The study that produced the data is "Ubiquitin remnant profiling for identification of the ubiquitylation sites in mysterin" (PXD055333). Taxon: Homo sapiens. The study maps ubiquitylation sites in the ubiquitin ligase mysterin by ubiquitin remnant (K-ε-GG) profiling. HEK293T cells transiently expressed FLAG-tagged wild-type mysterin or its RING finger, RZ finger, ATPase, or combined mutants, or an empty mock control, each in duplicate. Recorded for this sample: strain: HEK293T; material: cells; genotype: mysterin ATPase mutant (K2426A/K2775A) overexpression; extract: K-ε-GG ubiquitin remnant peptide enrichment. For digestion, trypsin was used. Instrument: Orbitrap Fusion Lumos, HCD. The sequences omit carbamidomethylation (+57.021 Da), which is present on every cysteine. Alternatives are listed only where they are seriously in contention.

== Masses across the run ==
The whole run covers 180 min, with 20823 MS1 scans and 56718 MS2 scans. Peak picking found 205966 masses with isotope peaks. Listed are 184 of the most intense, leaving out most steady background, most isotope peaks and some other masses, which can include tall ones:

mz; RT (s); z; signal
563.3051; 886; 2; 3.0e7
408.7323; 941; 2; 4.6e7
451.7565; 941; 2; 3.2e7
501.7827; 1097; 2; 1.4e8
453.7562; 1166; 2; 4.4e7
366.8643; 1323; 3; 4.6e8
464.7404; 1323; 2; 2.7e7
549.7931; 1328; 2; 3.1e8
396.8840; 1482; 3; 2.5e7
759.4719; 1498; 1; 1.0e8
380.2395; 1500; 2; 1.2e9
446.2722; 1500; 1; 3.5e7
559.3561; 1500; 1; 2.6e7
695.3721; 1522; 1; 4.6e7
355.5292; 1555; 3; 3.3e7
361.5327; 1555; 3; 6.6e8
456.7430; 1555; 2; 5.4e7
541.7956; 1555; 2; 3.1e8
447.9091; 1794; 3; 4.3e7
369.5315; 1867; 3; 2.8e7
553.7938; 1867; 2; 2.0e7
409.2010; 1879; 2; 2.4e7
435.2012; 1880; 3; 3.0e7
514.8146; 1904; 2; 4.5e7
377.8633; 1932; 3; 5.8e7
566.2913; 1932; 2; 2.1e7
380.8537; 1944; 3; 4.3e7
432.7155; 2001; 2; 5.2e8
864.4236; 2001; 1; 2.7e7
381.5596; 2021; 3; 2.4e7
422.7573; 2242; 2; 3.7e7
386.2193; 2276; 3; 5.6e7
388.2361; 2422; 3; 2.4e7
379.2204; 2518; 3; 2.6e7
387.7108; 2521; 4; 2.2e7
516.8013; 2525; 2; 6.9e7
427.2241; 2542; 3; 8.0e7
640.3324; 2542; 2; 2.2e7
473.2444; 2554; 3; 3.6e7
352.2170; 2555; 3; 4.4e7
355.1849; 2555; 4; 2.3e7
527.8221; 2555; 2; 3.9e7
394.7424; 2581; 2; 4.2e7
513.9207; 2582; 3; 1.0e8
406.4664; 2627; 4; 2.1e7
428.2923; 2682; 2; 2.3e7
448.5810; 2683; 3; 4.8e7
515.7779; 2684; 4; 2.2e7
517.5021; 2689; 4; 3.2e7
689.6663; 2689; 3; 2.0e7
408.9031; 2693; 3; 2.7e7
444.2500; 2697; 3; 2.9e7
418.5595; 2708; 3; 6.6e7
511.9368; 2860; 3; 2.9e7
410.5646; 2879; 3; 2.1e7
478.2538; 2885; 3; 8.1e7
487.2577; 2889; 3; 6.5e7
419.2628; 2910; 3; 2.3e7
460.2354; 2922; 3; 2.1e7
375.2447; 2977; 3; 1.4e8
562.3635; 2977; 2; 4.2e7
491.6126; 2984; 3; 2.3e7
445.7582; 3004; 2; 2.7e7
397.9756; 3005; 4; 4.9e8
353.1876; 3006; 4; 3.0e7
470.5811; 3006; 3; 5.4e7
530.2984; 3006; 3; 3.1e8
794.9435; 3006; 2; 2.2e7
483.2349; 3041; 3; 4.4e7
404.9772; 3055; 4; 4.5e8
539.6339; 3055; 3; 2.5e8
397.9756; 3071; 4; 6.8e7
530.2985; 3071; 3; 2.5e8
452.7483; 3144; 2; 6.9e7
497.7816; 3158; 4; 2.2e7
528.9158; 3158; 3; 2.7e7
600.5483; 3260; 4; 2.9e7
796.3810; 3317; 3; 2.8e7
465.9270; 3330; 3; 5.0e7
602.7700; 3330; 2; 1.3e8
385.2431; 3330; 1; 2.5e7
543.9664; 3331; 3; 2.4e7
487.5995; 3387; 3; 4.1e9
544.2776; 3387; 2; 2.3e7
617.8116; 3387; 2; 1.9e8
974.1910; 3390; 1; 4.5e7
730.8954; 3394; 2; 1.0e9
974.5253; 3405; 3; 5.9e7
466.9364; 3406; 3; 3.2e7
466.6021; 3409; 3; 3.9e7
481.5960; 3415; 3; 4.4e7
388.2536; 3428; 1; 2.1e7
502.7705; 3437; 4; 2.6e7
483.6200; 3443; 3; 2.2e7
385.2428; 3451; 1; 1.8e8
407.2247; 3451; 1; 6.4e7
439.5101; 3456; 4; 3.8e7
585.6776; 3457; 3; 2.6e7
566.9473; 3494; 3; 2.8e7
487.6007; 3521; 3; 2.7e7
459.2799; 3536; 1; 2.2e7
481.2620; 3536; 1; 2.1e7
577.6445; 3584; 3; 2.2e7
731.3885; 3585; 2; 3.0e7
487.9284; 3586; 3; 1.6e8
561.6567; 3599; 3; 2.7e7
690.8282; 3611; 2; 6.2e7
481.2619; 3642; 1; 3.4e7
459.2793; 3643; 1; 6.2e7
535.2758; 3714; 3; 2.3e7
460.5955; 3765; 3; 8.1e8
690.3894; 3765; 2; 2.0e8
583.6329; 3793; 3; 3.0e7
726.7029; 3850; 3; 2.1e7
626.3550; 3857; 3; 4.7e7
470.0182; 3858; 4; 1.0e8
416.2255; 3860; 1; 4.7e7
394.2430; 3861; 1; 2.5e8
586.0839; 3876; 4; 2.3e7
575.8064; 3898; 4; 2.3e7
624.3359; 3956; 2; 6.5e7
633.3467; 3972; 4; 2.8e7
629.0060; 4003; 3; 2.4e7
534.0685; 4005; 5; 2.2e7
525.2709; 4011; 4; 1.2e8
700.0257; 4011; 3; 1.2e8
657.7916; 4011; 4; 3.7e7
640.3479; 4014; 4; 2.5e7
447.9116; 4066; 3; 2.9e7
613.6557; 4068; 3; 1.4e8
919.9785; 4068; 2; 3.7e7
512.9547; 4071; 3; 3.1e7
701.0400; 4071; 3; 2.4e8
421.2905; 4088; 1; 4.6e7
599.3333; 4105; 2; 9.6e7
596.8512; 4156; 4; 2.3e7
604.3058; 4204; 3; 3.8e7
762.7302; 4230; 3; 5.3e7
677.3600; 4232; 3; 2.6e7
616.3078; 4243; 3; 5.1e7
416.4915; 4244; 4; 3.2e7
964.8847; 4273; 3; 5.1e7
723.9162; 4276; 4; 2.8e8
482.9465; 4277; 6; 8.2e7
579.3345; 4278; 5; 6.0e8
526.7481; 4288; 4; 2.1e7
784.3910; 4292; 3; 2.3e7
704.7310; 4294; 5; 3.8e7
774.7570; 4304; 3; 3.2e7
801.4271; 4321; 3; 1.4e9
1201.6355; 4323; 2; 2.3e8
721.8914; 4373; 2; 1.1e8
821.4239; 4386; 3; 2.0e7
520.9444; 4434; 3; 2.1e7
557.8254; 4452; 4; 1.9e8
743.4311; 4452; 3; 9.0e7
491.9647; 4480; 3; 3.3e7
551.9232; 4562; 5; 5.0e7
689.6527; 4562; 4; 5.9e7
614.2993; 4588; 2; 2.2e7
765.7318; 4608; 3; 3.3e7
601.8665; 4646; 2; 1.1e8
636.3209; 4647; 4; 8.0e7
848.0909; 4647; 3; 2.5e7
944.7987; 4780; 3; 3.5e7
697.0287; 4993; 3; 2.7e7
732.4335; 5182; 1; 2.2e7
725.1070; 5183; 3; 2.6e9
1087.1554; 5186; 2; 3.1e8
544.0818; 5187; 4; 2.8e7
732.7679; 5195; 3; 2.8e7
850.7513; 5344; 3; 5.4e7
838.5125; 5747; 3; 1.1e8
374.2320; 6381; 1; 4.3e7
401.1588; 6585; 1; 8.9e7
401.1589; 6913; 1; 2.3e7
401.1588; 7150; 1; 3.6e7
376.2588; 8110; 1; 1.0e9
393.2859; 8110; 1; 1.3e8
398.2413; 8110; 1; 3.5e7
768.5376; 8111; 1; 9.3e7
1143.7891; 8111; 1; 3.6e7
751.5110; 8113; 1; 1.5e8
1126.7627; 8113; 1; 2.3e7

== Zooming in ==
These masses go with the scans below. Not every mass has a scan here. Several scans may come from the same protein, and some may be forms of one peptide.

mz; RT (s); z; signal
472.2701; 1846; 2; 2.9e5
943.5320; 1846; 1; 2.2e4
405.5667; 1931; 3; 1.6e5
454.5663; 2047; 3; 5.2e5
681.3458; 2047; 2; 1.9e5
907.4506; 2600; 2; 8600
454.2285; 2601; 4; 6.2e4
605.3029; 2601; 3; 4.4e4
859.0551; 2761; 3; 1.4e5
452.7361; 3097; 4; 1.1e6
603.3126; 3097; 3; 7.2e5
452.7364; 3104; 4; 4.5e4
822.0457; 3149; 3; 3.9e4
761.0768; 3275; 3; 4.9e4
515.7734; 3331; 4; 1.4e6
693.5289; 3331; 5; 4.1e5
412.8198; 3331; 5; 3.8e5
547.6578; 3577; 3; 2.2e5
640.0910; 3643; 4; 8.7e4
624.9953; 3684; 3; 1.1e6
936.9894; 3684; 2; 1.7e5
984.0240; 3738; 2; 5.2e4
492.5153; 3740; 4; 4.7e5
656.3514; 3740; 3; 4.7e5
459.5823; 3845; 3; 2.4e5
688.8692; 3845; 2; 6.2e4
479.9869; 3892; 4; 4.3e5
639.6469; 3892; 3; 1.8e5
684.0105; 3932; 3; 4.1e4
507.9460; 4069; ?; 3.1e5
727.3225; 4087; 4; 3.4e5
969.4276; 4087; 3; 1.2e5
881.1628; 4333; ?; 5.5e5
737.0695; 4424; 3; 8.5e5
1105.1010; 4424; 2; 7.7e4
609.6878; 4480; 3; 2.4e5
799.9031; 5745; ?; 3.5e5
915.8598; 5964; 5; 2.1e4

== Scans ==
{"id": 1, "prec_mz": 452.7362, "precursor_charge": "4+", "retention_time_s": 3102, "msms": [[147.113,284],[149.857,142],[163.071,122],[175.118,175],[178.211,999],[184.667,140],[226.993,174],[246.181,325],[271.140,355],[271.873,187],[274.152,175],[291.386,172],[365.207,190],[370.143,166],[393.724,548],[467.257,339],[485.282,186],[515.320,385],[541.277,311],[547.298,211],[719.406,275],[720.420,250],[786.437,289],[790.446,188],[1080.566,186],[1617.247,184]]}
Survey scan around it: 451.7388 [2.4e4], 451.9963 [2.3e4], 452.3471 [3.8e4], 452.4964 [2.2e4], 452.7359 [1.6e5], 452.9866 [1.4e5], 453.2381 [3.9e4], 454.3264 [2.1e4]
Top hit: LK(+114.04)EENFFGPKEEVK
ID confidence: fairly high
Protein: Insulin-like growth factor 2 mRNA-binding protein 1 (IGF2BP1, Q9NZI8)
Ion assignments: 147.113 is y1, 246.181 is y2, 365.207 is y6²⁺, 393.724 is y7²⁺, 467.257 is y8²⁺, 786.437 is y7, 1080.566 is y9

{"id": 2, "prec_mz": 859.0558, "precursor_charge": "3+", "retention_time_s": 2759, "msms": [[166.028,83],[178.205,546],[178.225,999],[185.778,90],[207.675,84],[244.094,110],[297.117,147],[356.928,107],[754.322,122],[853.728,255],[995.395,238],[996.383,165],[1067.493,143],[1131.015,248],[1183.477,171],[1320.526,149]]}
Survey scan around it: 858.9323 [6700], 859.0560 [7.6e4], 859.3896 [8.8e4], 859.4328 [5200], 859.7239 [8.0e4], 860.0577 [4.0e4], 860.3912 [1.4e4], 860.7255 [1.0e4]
Top hit: ENAGAAEK(+114.04)AISVHSTPEGCSSACK
ID confidence: low
Protein: Insulin-like growth factor 2 mRNA-binding protein 1 (IGF2BP1, Q9NZI8), if the peptide is right
Ion assignments: 244.094 is b2, 297.117 is b3-H2O, 995.395 is y9, 1131.015 is y21²⁺, 1183.477 is y11, 1320.526 is y12

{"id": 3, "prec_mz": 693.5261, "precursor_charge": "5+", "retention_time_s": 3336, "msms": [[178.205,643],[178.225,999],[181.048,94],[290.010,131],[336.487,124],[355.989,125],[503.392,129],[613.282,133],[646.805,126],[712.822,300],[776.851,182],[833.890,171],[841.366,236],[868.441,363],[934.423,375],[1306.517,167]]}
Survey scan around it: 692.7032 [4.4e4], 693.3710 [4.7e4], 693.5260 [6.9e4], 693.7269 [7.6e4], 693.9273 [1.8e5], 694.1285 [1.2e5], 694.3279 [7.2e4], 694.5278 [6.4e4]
Top hit: QIQNMEQK(+114.04)GKPTGEVEEMTEKPEMTAEEK
ID confidence: very low
Other candidates: QIQNMEQKGK(+114.04)PTGEVEEMTEKPEMTAEEK (very low)
Same sequence; the site is what is uncertain.
Protein: Cilia- and flagella-associated protein 36 (CFAP36, Q96G28), if the peptide is right
Ion assignments (first sequence): 613.282 is internal-PTGEVE, 646.805 is y11²⁺, 776.851 is y13²⁺, 833.890 is b14-NH3²⁺, 841.366 is y14²⁺, 934.423 is y8

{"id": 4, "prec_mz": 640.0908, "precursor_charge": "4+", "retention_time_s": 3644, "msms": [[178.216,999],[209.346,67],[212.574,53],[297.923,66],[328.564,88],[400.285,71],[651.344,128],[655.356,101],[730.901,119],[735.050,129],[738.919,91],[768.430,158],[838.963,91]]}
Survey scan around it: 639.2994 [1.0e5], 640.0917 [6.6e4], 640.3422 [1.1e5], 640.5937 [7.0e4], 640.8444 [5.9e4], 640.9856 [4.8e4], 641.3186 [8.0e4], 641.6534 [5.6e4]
Top hit: LKEENFFGPK(+114.04)EEVKLETHIR
ID confidence: very low
Other candidates: LKEENFFGPKEEVK(+114.04)LETHIR (very low); LK(+114.04)EENFFGPKEEVKLETHIR (very low)
Same sequence; the site is what is uncertain.
Protein: Insulin-like growth factor 2 mRNA-binding protein 1 (IGF2BP1, Q9NZI8), if the peptide is right
Ion assignments (first sequence): 655.356 is y5, 768.430 is y6

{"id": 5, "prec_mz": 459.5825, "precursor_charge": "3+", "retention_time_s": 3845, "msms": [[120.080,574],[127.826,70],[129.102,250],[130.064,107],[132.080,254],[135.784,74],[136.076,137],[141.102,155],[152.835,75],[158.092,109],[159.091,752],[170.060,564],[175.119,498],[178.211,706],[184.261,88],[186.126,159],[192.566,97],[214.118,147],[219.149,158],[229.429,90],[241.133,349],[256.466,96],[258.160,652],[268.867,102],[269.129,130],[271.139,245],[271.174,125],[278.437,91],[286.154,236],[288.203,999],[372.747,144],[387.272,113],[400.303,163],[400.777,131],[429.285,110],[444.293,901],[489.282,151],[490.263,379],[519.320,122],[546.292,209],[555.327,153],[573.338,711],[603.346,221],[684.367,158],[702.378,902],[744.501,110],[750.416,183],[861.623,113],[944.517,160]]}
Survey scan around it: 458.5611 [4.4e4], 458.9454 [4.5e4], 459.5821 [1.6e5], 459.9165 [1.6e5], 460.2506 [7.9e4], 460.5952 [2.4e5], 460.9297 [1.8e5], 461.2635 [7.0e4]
Top hit: WVFK(+114.04)EEGVLR
ID confidence: high
Protein: Dolichyl-diphosphooligosaccharide--protein glycosyltransferase 48 kDa subunit (DDOST, P39656)
Ion assignments: 120.080 is Imm-F, 158.092 is y1-NH3, 159.091 is Imm-W, 175.119 is y1, 258.160 is a2, 271.174 is y2-NH3, 286.154 is b2, 288.203 is y2, 387.272 is y3, 444.293 is y4, 489.282 is internal-VFK(+114.04), 546.292 is y8²⁺, 555.327 is y5-H2O, 573.338 is y5, 684.367 is y6-H2O, 702.378 is y6, 944.517 is y7

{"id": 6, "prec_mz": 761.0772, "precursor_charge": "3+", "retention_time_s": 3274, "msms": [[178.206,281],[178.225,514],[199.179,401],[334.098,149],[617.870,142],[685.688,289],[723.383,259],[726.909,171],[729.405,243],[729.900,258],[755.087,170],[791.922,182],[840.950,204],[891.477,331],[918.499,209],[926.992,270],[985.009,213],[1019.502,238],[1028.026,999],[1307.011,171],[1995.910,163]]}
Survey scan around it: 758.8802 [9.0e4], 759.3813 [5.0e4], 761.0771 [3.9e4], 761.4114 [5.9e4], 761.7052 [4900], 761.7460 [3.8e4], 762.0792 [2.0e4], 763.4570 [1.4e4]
Top hit: LLSDATVEK(+114.04)DESHAGKVVLR
ID confidence: low
Other candidates: LLSDATVEKDESHAGK(+114.04)VVLR (very low)
Same sequence; the site is what is uncertain.
Protein: Protein FAM50A (FAM50A, Q14320)
Ion assignments (first sequence): 199.179 is a2, 685.688 is y18³⁺, 723.383 is y19³⁺, 726.909 is y12²⁺, 755.087 is parent-H2O³⁺, 840.950 is y14²⁺, 891.477 is y15²⁺, 918.499 is y16-NH3²⁺, 926.992 is y16²⁺, 1019.502 is y18-NH3²⁺, 1028.026 is y18²⁺

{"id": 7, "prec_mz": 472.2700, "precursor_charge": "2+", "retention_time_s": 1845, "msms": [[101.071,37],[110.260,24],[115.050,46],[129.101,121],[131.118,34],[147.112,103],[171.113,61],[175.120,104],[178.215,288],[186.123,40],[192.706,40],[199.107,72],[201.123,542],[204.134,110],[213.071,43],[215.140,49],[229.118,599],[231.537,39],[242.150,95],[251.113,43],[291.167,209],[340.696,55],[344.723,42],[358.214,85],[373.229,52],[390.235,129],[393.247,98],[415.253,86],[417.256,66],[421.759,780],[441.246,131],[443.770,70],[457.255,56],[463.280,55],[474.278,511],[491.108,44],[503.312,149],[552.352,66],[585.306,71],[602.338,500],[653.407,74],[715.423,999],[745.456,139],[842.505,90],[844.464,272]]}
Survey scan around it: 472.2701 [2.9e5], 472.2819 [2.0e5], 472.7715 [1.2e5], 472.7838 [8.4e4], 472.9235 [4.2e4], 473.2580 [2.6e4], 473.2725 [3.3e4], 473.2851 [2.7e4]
Top hit: VELQGK(+114.04)R
ID confidence: high
Protein: Insulin-like growth factor 2 mRNA-binding protein 1 (IGF2BP1, Q9NZI8)
Ion assignments: 101.071 is Imm-Q, 175.120 is y1, 201.123 is a2, 229.118 is b2, 242.150 is internal-LQ, 358.214 is y5²⁺, 417.256 is y2, 457.255 is y3-NH3, 474.278 is y3, 585.306 is y4-NH3, 602.338 is y4, 715.423 is y5, 844.464 is y6

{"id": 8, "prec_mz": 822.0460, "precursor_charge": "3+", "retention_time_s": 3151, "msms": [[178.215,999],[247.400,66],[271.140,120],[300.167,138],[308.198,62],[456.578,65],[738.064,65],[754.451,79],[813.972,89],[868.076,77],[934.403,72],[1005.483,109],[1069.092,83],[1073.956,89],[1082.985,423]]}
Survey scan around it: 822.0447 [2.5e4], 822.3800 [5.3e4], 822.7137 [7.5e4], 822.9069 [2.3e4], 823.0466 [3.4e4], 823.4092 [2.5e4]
Top hit: GK(+114.04)PTGEVEEMTEKPEMTAEEK
ID confidence: low
Protein: Cilia- and flagella-associated protein 36 (CFAP36, Q96G28), if the peptide is right
Ion assignments: 300.167 is b2, 934.403 is y8, 1082.985 is y19²⁺

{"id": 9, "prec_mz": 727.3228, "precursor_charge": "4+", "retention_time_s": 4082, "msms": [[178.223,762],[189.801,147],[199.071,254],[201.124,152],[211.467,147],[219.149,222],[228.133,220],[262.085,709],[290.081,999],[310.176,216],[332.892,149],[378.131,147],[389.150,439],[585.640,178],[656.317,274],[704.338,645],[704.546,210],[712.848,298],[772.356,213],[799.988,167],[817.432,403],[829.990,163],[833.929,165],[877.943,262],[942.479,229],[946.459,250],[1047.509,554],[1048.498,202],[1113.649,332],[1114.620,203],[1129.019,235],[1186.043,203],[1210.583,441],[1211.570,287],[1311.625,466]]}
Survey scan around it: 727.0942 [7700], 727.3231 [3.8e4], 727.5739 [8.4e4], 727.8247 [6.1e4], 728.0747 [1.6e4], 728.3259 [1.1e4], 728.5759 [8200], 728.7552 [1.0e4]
Top hit: CEVFDDEEESK(+114.04)LTYTEIHQEYK
ID confidence: high
Protein: Cilia- and flagella-associated protein 36 (CFAP36, Q96G28)
Ion assignments: 262.085 is a2, 290.081 is b2, 310.176 is y2, 378.131 is internal-FDD, 389.150 is b3, 656.317 is y10²⁺, 704.338 is y5, 712.848 is y11²⁺, 817.432 is y6, 833.929 is y12²⁺, 946.459 is y7, 1047.509 is y8, 1186.043 is y18²⁺, 1210.583 is y9, 1311.625 is y10

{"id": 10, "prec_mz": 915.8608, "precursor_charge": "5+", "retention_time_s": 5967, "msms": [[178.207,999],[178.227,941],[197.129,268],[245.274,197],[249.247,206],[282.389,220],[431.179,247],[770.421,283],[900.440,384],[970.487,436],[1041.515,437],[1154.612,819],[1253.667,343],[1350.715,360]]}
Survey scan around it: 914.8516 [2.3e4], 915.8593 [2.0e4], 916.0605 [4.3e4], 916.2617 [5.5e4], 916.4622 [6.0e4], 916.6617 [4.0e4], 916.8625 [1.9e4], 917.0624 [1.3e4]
Top hit: EIGINEDQFQEACTSPLAK(+114.04)THTSQAILQPVLAAEDFTIFK
ID confidence: low
Protein: Cilia- and flagella-associated protein 36 (CFAP36, Q96G28), if the peptide is right
Ion assignments: 197.129 is internal-PV, 770.421 is y6, 970.487 is y8, 1041.515 is y9, 1154.612 is y10, 1253.667 is y11, 1350.715 is y12

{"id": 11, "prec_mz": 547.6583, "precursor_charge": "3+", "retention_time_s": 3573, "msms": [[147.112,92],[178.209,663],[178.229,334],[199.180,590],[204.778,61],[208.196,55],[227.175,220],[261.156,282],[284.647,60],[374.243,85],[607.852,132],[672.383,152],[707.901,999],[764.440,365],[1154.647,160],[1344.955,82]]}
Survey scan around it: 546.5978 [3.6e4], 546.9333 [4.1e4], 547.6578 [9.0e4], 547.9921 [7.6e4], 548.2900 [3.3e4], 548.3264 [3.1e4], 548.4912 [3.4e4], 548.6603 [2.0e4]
Top hit: LLAEK(+114.04)LKEEVINK
ID confidence: medium
Other candidates: LLAEKLK(+114.04)EEVINK (very low)
Same sequence; the site is what is uncertain.
Protein: Cilia- and flagella-associated protein 36 (CFAP36, Q96G28)
Ion assignments (first sequence): 147.112 is y1, 199.180 is a2, 227.175 is b2, 261.156 is y2, 374.243 is y3, 607.852 is y9²⁺, 672.383 is y10²⁺, 707.901 is y11²⁺, 764.440 is y12²⁺

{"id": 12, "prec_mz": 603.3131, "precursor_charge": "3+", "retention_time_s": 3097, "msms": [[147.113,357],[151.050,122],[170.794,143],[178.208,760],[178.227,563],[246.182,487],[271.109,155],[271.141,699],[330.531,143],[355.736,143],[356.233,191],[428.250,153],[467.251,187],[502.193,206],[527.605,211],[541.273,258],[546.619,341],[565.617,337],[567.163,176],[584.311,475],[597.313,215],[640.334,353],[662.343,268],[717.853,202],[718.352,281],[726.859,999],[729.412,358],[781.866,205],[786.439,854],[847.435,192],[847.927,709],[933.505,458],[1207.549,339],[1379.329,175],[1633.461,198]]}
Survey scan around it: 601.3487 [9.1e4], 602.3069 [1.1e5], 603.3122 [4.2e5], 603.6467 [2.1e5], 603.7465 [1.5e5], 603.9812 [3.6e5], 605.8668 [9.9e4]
The same neutral mass as scan 1, at another charge and at about the same time. Recurring here: scan 1's y1, y2, y7 and y8²⁺.
Top hit: LK(+114.04)EENFFGPKEEVK
ID confidence: high
Protein: Insulin-like growth factor 2 mRNA-binding protein 1 (IGF2BP1, Q9NZI8)
Ion assignments: 147.113 is y1, 246.182 is y2, 356.233 is b2, 467.251 is y8²⁺, 565.617 is y13³⁺, 597.313 is parent-H2O³⁺, 662.343 is y11²⁺, 717.853 is y12-H2O²⁺, 718.352 is y12-NH3²⁺, 726.859 is y12²⁺, 729.412 is y6, 781.866 is b12²⁺, 786.439 is y7, 847.927 is y13²⁺, 933.505 is y8

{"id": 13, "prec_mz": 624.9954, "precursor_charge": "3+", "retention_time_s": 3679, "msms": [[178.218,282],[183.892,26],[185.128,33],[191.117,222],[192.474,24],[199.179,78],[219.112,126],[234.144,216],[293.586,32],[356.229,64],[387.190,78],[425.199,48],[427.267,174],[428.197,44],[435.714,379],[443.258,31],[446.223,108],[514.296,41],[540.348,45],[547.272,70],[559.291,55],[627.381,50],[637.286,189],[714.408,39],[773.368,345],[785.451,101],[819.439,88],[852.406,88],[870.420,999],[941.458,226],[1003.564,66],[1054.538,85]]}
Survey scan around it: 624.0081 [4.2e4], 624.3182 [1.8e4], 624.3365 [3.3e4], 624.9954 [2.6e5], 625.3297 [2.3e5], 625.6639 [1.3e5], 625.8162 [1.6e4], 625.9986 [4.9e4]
Top hit: FASASIK(+114.04)IAPPETPDSK
ID confidence: high
Protein: Insulin-like growth factor 2 mRNA-binding protein 1 (IGF2BP1, Q9NZI8)
Ion assignments: 185.128 is internal-IA, 191.117 is a2, 219.112 is b2, 234.144 is y2, 356.229 is internal-IK(+114.04), 387.190 is y7²⁺, 427.267 is internal-K(+114.04)IA, 435.714 is y8²⁺, 443.258 is internal-SIK(+114.04), 446.223 is y4, 514.296 is internal-ASIK(+114.04), 540.348 is internal-IK(+114.04)IA, 547.272 is y5, 559.291 is b6-H2O, 637.286 is internal-PPETPD, 773.368 is y7, 819.439 is b7, 852.406 is y8-H2O, 870.420 is y8, 941.458 is y9, 1003.564 is b9, 1054.538 is y10

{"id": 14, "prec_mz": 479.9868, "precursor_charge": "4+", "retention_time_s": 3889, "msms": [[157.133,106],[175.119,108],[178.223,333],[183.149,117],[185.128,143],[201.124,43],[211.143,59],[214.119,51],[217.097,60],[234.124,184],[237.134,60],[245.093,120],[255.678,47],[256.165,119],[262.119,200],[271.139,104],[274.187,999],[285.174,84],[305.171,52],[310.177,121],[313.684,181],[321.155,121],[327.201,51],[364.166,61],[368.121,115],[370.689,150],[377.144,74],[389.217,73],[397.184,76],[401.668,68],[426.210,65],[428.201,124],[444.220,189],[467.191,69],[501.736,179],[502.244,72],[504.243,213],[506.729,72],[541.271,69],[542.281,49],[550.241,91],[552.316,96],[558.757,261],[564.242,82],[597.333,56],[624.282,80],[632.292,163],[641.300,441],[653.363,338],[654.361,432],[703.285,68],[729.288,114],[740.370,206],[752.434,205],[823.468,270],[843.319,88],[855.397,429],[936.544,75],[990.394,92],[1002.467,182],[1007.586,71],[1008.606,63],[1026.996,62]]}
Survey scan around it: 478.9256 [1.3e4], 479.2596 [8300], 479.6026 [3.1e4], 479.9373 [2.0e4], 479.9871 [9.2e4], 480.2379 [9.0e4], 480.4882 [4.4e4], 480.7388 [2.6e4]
Top hit: GK(+114.04)SGPLFNFDVHDDVR
ID confidence: high
Protein: Protein FAM50A (FAM50A, Q14320)
Ion assignments: 175.119 is y1, 183.149 is internal-PL-CO, 211.143 is internal-PL, 234.124 is internal-FN-CO, 237.134 is internal-VH, 262.119 is internal-FN, 271.139 is b5²⁺, 274.187 is y2, 321.155 is y5²⁺, 368.121 is internal-HDD, 370.689 is y6²⁺, 377.144 is internal-NFD, 389.217 is y3, 426.210 is b4-H2O, 428.201 is y7²⁺, 444.220 is b4, 467.191 is internal-DVHD, 501.736 is y8²⁺, 504.243 is y4, 541.271 is b5, 550.241 is y9-NH3²⁺, 558.757 is y9²⁺, 632.292 is y10²⁺, 641.300 is y5, 654.361 is b6, 740.370 is y6, 855.397 is y7, 1002.467 is y8

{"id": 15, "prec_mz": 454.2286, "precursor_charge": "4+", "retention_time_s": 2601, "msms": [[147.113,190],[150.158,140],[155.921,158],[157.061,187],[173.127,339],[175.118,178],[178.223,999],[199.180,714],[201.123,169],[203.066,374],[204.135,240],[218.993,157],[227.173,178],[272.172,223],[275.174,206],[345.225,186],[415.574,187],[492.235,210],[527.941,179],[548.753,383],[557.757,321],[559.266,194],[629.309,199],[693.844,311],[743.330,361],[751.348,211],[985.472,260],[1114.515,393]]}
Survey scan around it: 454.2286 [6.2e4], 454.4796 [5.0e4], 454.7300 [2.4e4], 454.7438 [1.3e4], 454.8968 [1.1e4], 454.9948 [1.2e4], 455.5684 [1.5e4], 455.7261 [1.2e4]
Top hit: LLSDATVEK(+114.04)DESHAGK
ID confidence: fairly high
Protein: Protein FAM50A (FAM50A, Q14320)
Ion assignments: 147.113 is y1, 173.127 is internal-LS-CO, 199.180 is a2, 201.123 is internal-LS, 203.066 is internal-SD, 204.135 is y2, 227.173 is b2, 275.174 is y3, 548.753 is y9-H2O²⁺, 557.757 is y9²⁺, 743.330 is y7, 985.472 is y8, 1114.515 is y9

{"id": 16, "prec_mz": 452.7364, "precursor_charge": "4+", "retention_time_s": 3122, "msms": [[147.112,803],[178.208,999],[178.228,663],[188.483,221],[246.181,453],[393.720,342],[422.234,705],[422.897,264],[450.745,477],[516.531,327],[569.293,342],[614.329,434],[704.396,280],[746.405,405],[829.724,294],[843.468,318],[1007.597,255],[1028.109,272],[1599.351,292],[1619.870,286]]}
Top hit: LKEENFFGPK(+114.04)EEVK
ID confidence: fairly high
Protein: Insulin-like growth factor 2 mRNA-binding protein 1 (IGF2BP1, Q9NZI8)
Ion assignments: 147.112 is y1, 246.181 is y2, 422.234 is y6²⁺, 450.745 is y7²⁺, 746.405 is y5, 843.468 is y6

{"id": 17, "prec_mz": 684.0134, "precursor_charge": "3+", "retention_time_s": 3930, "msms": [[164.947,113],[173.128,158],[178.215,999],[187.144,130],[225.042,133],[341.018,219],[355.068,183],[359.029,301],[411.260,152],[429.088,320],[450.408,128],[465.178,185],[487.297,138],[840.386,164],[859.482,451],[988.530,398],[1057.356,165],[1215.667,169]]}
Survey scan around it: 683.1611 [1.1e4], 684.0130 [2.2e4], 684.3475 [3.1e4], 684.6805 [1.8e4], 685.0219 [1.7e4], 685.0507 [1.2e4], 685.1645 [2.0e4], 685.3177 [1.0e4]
Top hit: AM(+15.99)M(+15.99)VQK(+114.04)NIEMQLQAIR
ID confidence: fairly high
Protein: Cilia- and flagella-associated protein 36 (CFAP36, Q96G28)
Ion assignments: 465.178 is b4, 487.297 is y4, 859.482 is y7, 988.530 is y8, 1215.667 is y10

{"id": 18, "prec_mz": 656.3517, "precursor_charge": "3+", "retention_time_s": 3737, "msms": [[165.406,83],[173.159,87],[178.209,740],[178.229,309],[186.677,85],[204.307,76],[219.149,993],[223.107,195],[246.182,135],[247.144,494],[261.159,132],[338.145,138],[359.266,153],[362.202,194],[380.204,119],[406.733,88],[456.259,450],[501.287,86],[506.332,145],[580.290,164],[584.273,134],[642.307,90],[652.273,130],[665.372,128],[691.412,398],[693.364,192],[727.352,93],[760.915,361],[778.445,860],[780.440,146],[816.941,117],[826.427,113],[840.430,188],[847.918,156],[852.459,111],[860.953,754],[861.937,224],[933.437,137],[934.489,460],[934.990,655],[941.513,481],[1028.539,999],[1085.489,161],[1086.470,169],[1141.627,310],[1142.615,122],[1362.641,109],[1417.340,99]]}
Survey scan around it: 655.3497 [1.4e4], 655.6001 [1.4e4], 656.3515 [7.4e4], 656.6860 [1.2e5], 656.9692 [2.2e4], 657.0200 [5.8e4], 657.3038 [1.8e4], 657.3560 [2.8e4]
Top hit: VFAEHK(+114.04)ISYSGQFLVK
ID confidence: high
Protein: Insulin-like growth factor 2 mRNA-binding protein 1 (IGF2BP1, Q9NZI8)
Ion assignments: 219.149 is a2, 246.182 is y2, 247.144 is b2, 261.159 is internal-FL, 338.145 is internal-AEH, 359.266 is y3, 380.204 is internal-HK(+114.04), 506.332 is y4, 584.273 is b5, 691.412 is y6, 760.915 is y12²⁺, 778.445 is y7, 826.427 is b6, 860.953 is y14²⁺, 934.489 is y15²⁺, 934.990 is y15²⁺ 13C, 941.513 is y8, 1028.539 is y9, 1141.627 is y10

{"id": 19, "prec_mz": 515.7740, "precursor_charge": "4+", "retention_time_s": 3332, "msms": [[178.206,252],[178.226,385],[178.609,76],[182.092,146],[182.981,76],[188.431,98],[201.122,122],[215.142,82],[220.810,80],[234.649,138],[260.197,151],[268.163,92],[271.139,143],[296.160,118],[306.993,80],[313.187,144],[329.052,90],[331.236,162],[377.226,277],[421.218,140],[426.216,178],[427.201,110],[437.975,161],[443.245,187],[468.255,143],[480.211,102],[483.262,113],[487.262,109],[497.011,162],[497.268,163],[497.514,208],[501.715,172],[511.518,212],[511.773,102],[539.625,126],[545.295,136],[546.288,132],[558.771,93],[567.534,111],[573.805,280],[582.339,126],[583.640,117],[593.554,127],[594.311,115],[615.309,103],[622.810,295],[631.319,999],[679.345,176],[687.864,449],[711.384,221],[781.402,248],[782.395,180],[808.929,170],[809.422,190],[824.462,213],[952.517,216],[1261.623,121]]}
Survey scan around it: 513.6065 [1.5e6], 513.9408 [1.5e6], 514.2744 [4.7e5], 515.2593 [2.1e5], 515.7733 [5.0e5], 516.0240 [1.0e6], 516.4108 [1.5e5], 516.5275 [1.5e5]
Top hit: QAIMK(+114.04)LN(+0.98)GHQLENHALK
ID confidence: fairly high
Protein: Insulin-like growth factor 2 mRNA-binding protein 1 (IGF2BP1, Q9NZI8)
Ion assignments: 182.092 is b2-H2O, 234.649 is y4²⁺, 260.197 is y2, 296.160 is b3-NH3, 313.187 is b3, 331.236 is y3, 421.218 is y11³⁺, 426.216 is b4-H2O, 427.201 is b4-NH3, 468.255 is y8-NH3²⁺, 511.518 is parent-NH3⁴⁺, 511.773 is parent-NH3⁴⁺ 13C, 539.625 is y13³⁺, 545.295 is y9²⁺, 573.805 is y10²⁺, 582.339 is y5, 622.810 is y11-NH3²⁺, 631.319 is y11²⁺, 679.345 is y12-NH3²⁺, 687.864 is y12²⁺, 711.384 is y6, 808.929 is y13²⁺, 824.462 is y7, 952.517 is y8, 1261.623 is y11

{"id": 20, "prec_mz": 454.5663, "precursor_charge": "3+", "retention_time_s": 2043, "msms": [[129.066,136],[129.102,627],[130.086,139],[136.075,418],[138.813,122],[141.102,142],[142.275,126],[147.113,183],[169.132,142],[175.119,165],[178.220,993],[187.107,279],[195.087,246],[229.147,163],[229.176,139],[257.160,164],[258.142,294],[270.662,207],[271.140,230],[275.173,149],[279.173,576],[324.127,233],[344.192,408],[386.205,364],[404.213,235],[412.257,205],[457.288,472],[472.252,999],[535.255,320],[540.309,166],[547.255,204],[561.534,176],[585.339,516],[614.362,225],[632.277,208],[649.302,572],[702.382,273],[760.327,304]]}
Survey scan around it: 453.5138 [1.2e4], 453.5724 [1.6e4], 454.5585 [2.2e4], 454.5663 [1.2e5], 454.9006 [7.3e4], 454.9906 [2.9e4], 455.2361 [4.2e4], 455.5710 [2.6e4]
Top hit: TK(+114.04)QIQNMEQK
ID confidence: high
Protein: Cilia- and flagella-associated protein 36 (CFAP36, Q96G28)
Ion assignments: 129.102 is y1-H2O, 130.086 is y1-NH3, 147.113 is y1, 257.160 is y2-H2O, 258.142 is y2-NH3, 275.173 is y2, 344.192 is b2, 386.205 is y3-H2O, 404.213 is y3, 472.252 is b3, 535.255 is y4, 585.339 is b4, 632.277 is y5-NH3, 649.302 is y5, 760.327 is y6-NH3

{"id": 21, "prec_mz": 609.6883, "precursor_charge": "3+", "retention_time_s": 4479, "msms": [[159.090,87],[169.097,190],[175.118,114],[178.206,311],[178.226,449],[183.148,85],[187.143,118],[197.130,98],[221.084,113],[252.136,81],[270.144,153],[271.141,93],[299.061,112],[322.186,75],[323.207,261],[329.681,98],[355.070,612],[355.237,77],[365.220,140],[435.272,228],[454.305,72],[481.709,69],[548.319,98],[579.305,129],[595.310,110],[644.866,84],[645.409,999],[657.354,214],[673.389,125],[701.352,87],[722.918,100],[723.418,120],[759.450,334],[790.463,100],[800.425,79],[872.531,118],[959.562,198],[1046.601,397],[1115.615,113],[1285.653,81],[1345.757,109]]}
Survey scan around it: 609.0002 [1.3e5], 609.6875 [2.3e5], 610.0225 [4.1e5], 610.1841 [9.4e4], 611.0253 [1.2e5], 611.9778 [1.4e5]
Top hit: APTIVGK(+114.04)SSLNPILFR
ID confidence: high
Protein: Dolichyl-diphosphooligosaccharide--protein glycosyltransferase 48 kDa subunit (DDOST, P39656)
Ion assignments: 169.097 is b2, 175.118 is y1, 252.136 is b3-H2O, 270.144 is b3, 322.186 is y2, 323.207 is y5²⁺, 365.220 is b4-H2O, 435.272 is y3, 644.866 is y10²⁺, 645.409 is y5, 673.389 is y11²⁺, 722.918 is y12²⁺, 723.418 is y12²⁺ 13C, 759.450 is y6, 872.531 is y7, 959.562 is y8, 1046.601 is y9, 1345.757 is y11

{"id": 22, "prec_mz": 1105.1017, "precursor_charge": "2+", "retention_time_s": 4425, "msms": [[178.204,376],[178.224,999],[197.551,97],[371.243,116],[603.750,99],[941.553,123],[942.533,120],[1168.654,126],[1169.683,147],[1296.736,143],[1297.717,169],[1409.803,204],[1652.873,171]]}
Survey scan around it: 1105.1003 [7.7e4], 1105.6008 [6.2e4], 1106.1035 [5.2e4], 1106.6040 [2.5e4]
Top hit: GGK(+114.04)TVNELQNLTAAEVVVPR
ID confidence: fairly high
Protein: Insulin-like growth factor 2 mRNA-binding protein 1 (IGF2BP1, Q9NZI8)
Ion assignments: 371.243 is y3, 941.553 is y9, 1168.654 is y11, 1296.736 is y12, 1409.803 is y13, 1652.873 is y15

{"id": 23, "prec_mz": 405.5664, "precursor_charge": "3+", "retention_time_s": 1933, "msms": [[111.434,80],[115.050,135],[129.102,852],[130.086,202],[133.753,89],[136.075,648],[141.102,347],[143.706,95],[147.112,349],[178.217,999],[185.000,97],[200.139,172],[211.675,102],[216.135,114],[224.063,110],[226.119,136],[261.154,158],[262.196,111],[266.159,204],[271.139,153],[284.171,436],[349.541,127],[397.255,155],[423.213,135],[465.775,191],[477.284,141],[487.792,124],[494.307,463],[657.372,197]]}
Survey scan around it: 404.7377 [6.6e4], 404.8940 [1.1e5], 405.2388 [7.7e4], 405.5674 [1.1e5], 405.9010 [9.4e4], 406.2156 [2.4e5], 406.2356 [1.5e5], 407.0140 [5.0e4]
Top hit: unknown

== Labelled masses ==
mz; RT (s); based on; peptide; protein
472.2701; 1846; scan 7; VELQGK(+114.04)R; IGF2BP1
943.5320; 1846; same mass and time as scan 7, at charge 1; VELQGK(+114.04)R; IGF2BP1
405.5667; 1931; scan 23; unlabelled; -
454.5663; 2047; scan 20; TK(+114.04)QIQNMEQK; CFAP36
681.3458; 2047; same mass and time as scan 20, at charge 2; TK(+114.04)QIQNMEQK; CFAP36
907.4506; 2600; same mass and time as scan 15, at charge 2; LLSDATVEK(+114.04)DESHAGK; FAM50A
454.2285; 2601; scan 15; LLSDATVEK(+114.04)DESHAGK; FAM50A
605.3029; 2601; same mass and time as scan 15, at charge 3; LLSDATVEK(+114.04)DESHAGK; FAM50A
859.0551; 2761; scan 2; ENAGAAEK(+114.04)AISVHSTPEGCSSACK (uncertain); IGF2BP1, if the peptide is right
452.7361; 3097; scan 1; LK(+114.04)EENFFGPKEEVK; IGF2BP1
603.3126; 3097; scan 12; LK(+114.04)EENFFGPKEEVK; IGF2BP1
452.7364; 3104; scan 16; LKEENFFGPK(+114.04)EEVK; IGF2BP1
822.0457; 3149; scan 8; GK(+114.04)PTGEVEEMTEKPEMTAEEK (uncertain); CFAP36, if the peptide is right
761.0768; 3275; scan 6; LLSDATVEK(+114.04)DESHAGKVVLR (site uncertain); FAM50A
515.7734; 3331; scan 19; QAIMK(+114.04)LN(+0.98)GHQLENHALK; IGF2BP1
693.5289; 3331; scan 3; QIQNMEQK(+114.04)GKPTGEVEEMTEKPEMTAEEK (only a guess); CFAP36, if the peptide is right
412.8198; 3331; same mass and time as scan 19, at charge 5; QAIMK(+114.04)LN(+0.98)GHQLENHALK; IGF2BP1
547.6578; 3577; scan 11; LLAEK(+114.04)LKEEVINK (site uncertain); CFAP36
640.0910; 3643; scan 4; LKEENFFGPK(+114.04)EEVKLETHIR (only a guess); IGF2BP1, if the peptide is right
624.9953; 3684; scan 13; FASASIK(+114.04)IAPPETPDSK; IGF2BP1
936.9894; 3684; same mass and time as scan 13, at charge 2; FASASIK(+114.04)IAPPETPDSK; IGF2BP1
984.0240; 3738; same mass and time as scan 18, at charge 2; VFAEHK(+114.04)ISYSGQFLVK; IGF2BP1
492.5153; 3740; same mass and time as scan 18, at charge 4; VFAEHK(+114.04)ISYSGQFLVK; IGF2BP1
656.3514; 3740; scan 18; VFAEHK(+114.04)ISYSGQFLVK; IGF2BP1
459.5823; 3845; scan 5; WVFK(+114.04)EEGVLR; DDOST
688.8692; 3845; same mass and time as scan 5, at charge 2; WVFK(+114.04)EEGVLR; DDOST
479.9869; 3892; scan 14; GK(+114.04)SGPLFNFDVHDDVR; FAM50A
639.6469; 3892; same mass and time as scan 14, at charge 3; GK(+114.04)SGPLFNFDVHDDVR; FAM50A
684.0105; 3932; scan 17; AM(+15.99)M(+15.99)VQK(+114.04)NIEMQLQAIR; CFAP36
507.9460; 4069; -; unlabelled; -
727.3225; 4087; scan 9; CEVFDDEEESK(+114.04)LTYTEIHQEYK; CFAP36
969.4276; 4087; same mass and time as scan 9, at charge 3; CEVFDDEEESK(+114.04)LTYTEIHQEYK; CFAP36
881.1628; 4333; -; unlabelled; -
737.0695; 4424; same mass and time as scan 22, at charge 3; GGK(+114.04)TVNELQNLTAAEVVVPR; IGF2BP1
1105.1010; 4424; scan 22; GGK(+114.04)TVNELQNLTAAEVVVPR; IGF2BP1
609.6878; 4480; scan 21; APTIVGK(+114.04)SSLNPILFR; DDOST
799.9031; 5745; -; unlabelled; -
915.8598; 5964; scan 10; EIGINEDQFQEACTSPLAK(+114.04)THTSQAILQPVLAAEDFTIFK (uncertain); CFAP36, if the peptide is right

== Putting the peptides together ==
- Scans 1, 7, 12, 13, 16, 18, 19 and 22: 6 peptides of Insulin-like growth factor 2 mRNA-binding protein 1 (IGF2BP1, Q9NZI8). These scans cover residues 21-36, 61-67, 134-150, 434-450, 474-487 and 506-525 of its 577 residues. Scans 2 and 4 may belong here too.
- Scans 5 and 21: 2 peptides of Dolichyl-diphosphooligosaccharide--protein glycosyltransferase 48 kDa subunit (DDOST, P39656). These scans cover residues 183-198 and 298-307 of its 456 residues.
- Scans 6, 14 and 15: 3 peptides of Protein FAM50A (FAM50A, Q14320). These scans cover residues 274-309 of its 339 residues.
- Scans 9, 11, 17 and 20: 4 peptides of Cilia- and flagella-associated protein 36 (CFAP36, Q96G28). These scans cover residues 37-58, 111-126, 292-301 and 330-342 of its 342 residues. Scans 3, 8 and 10 may belong here too.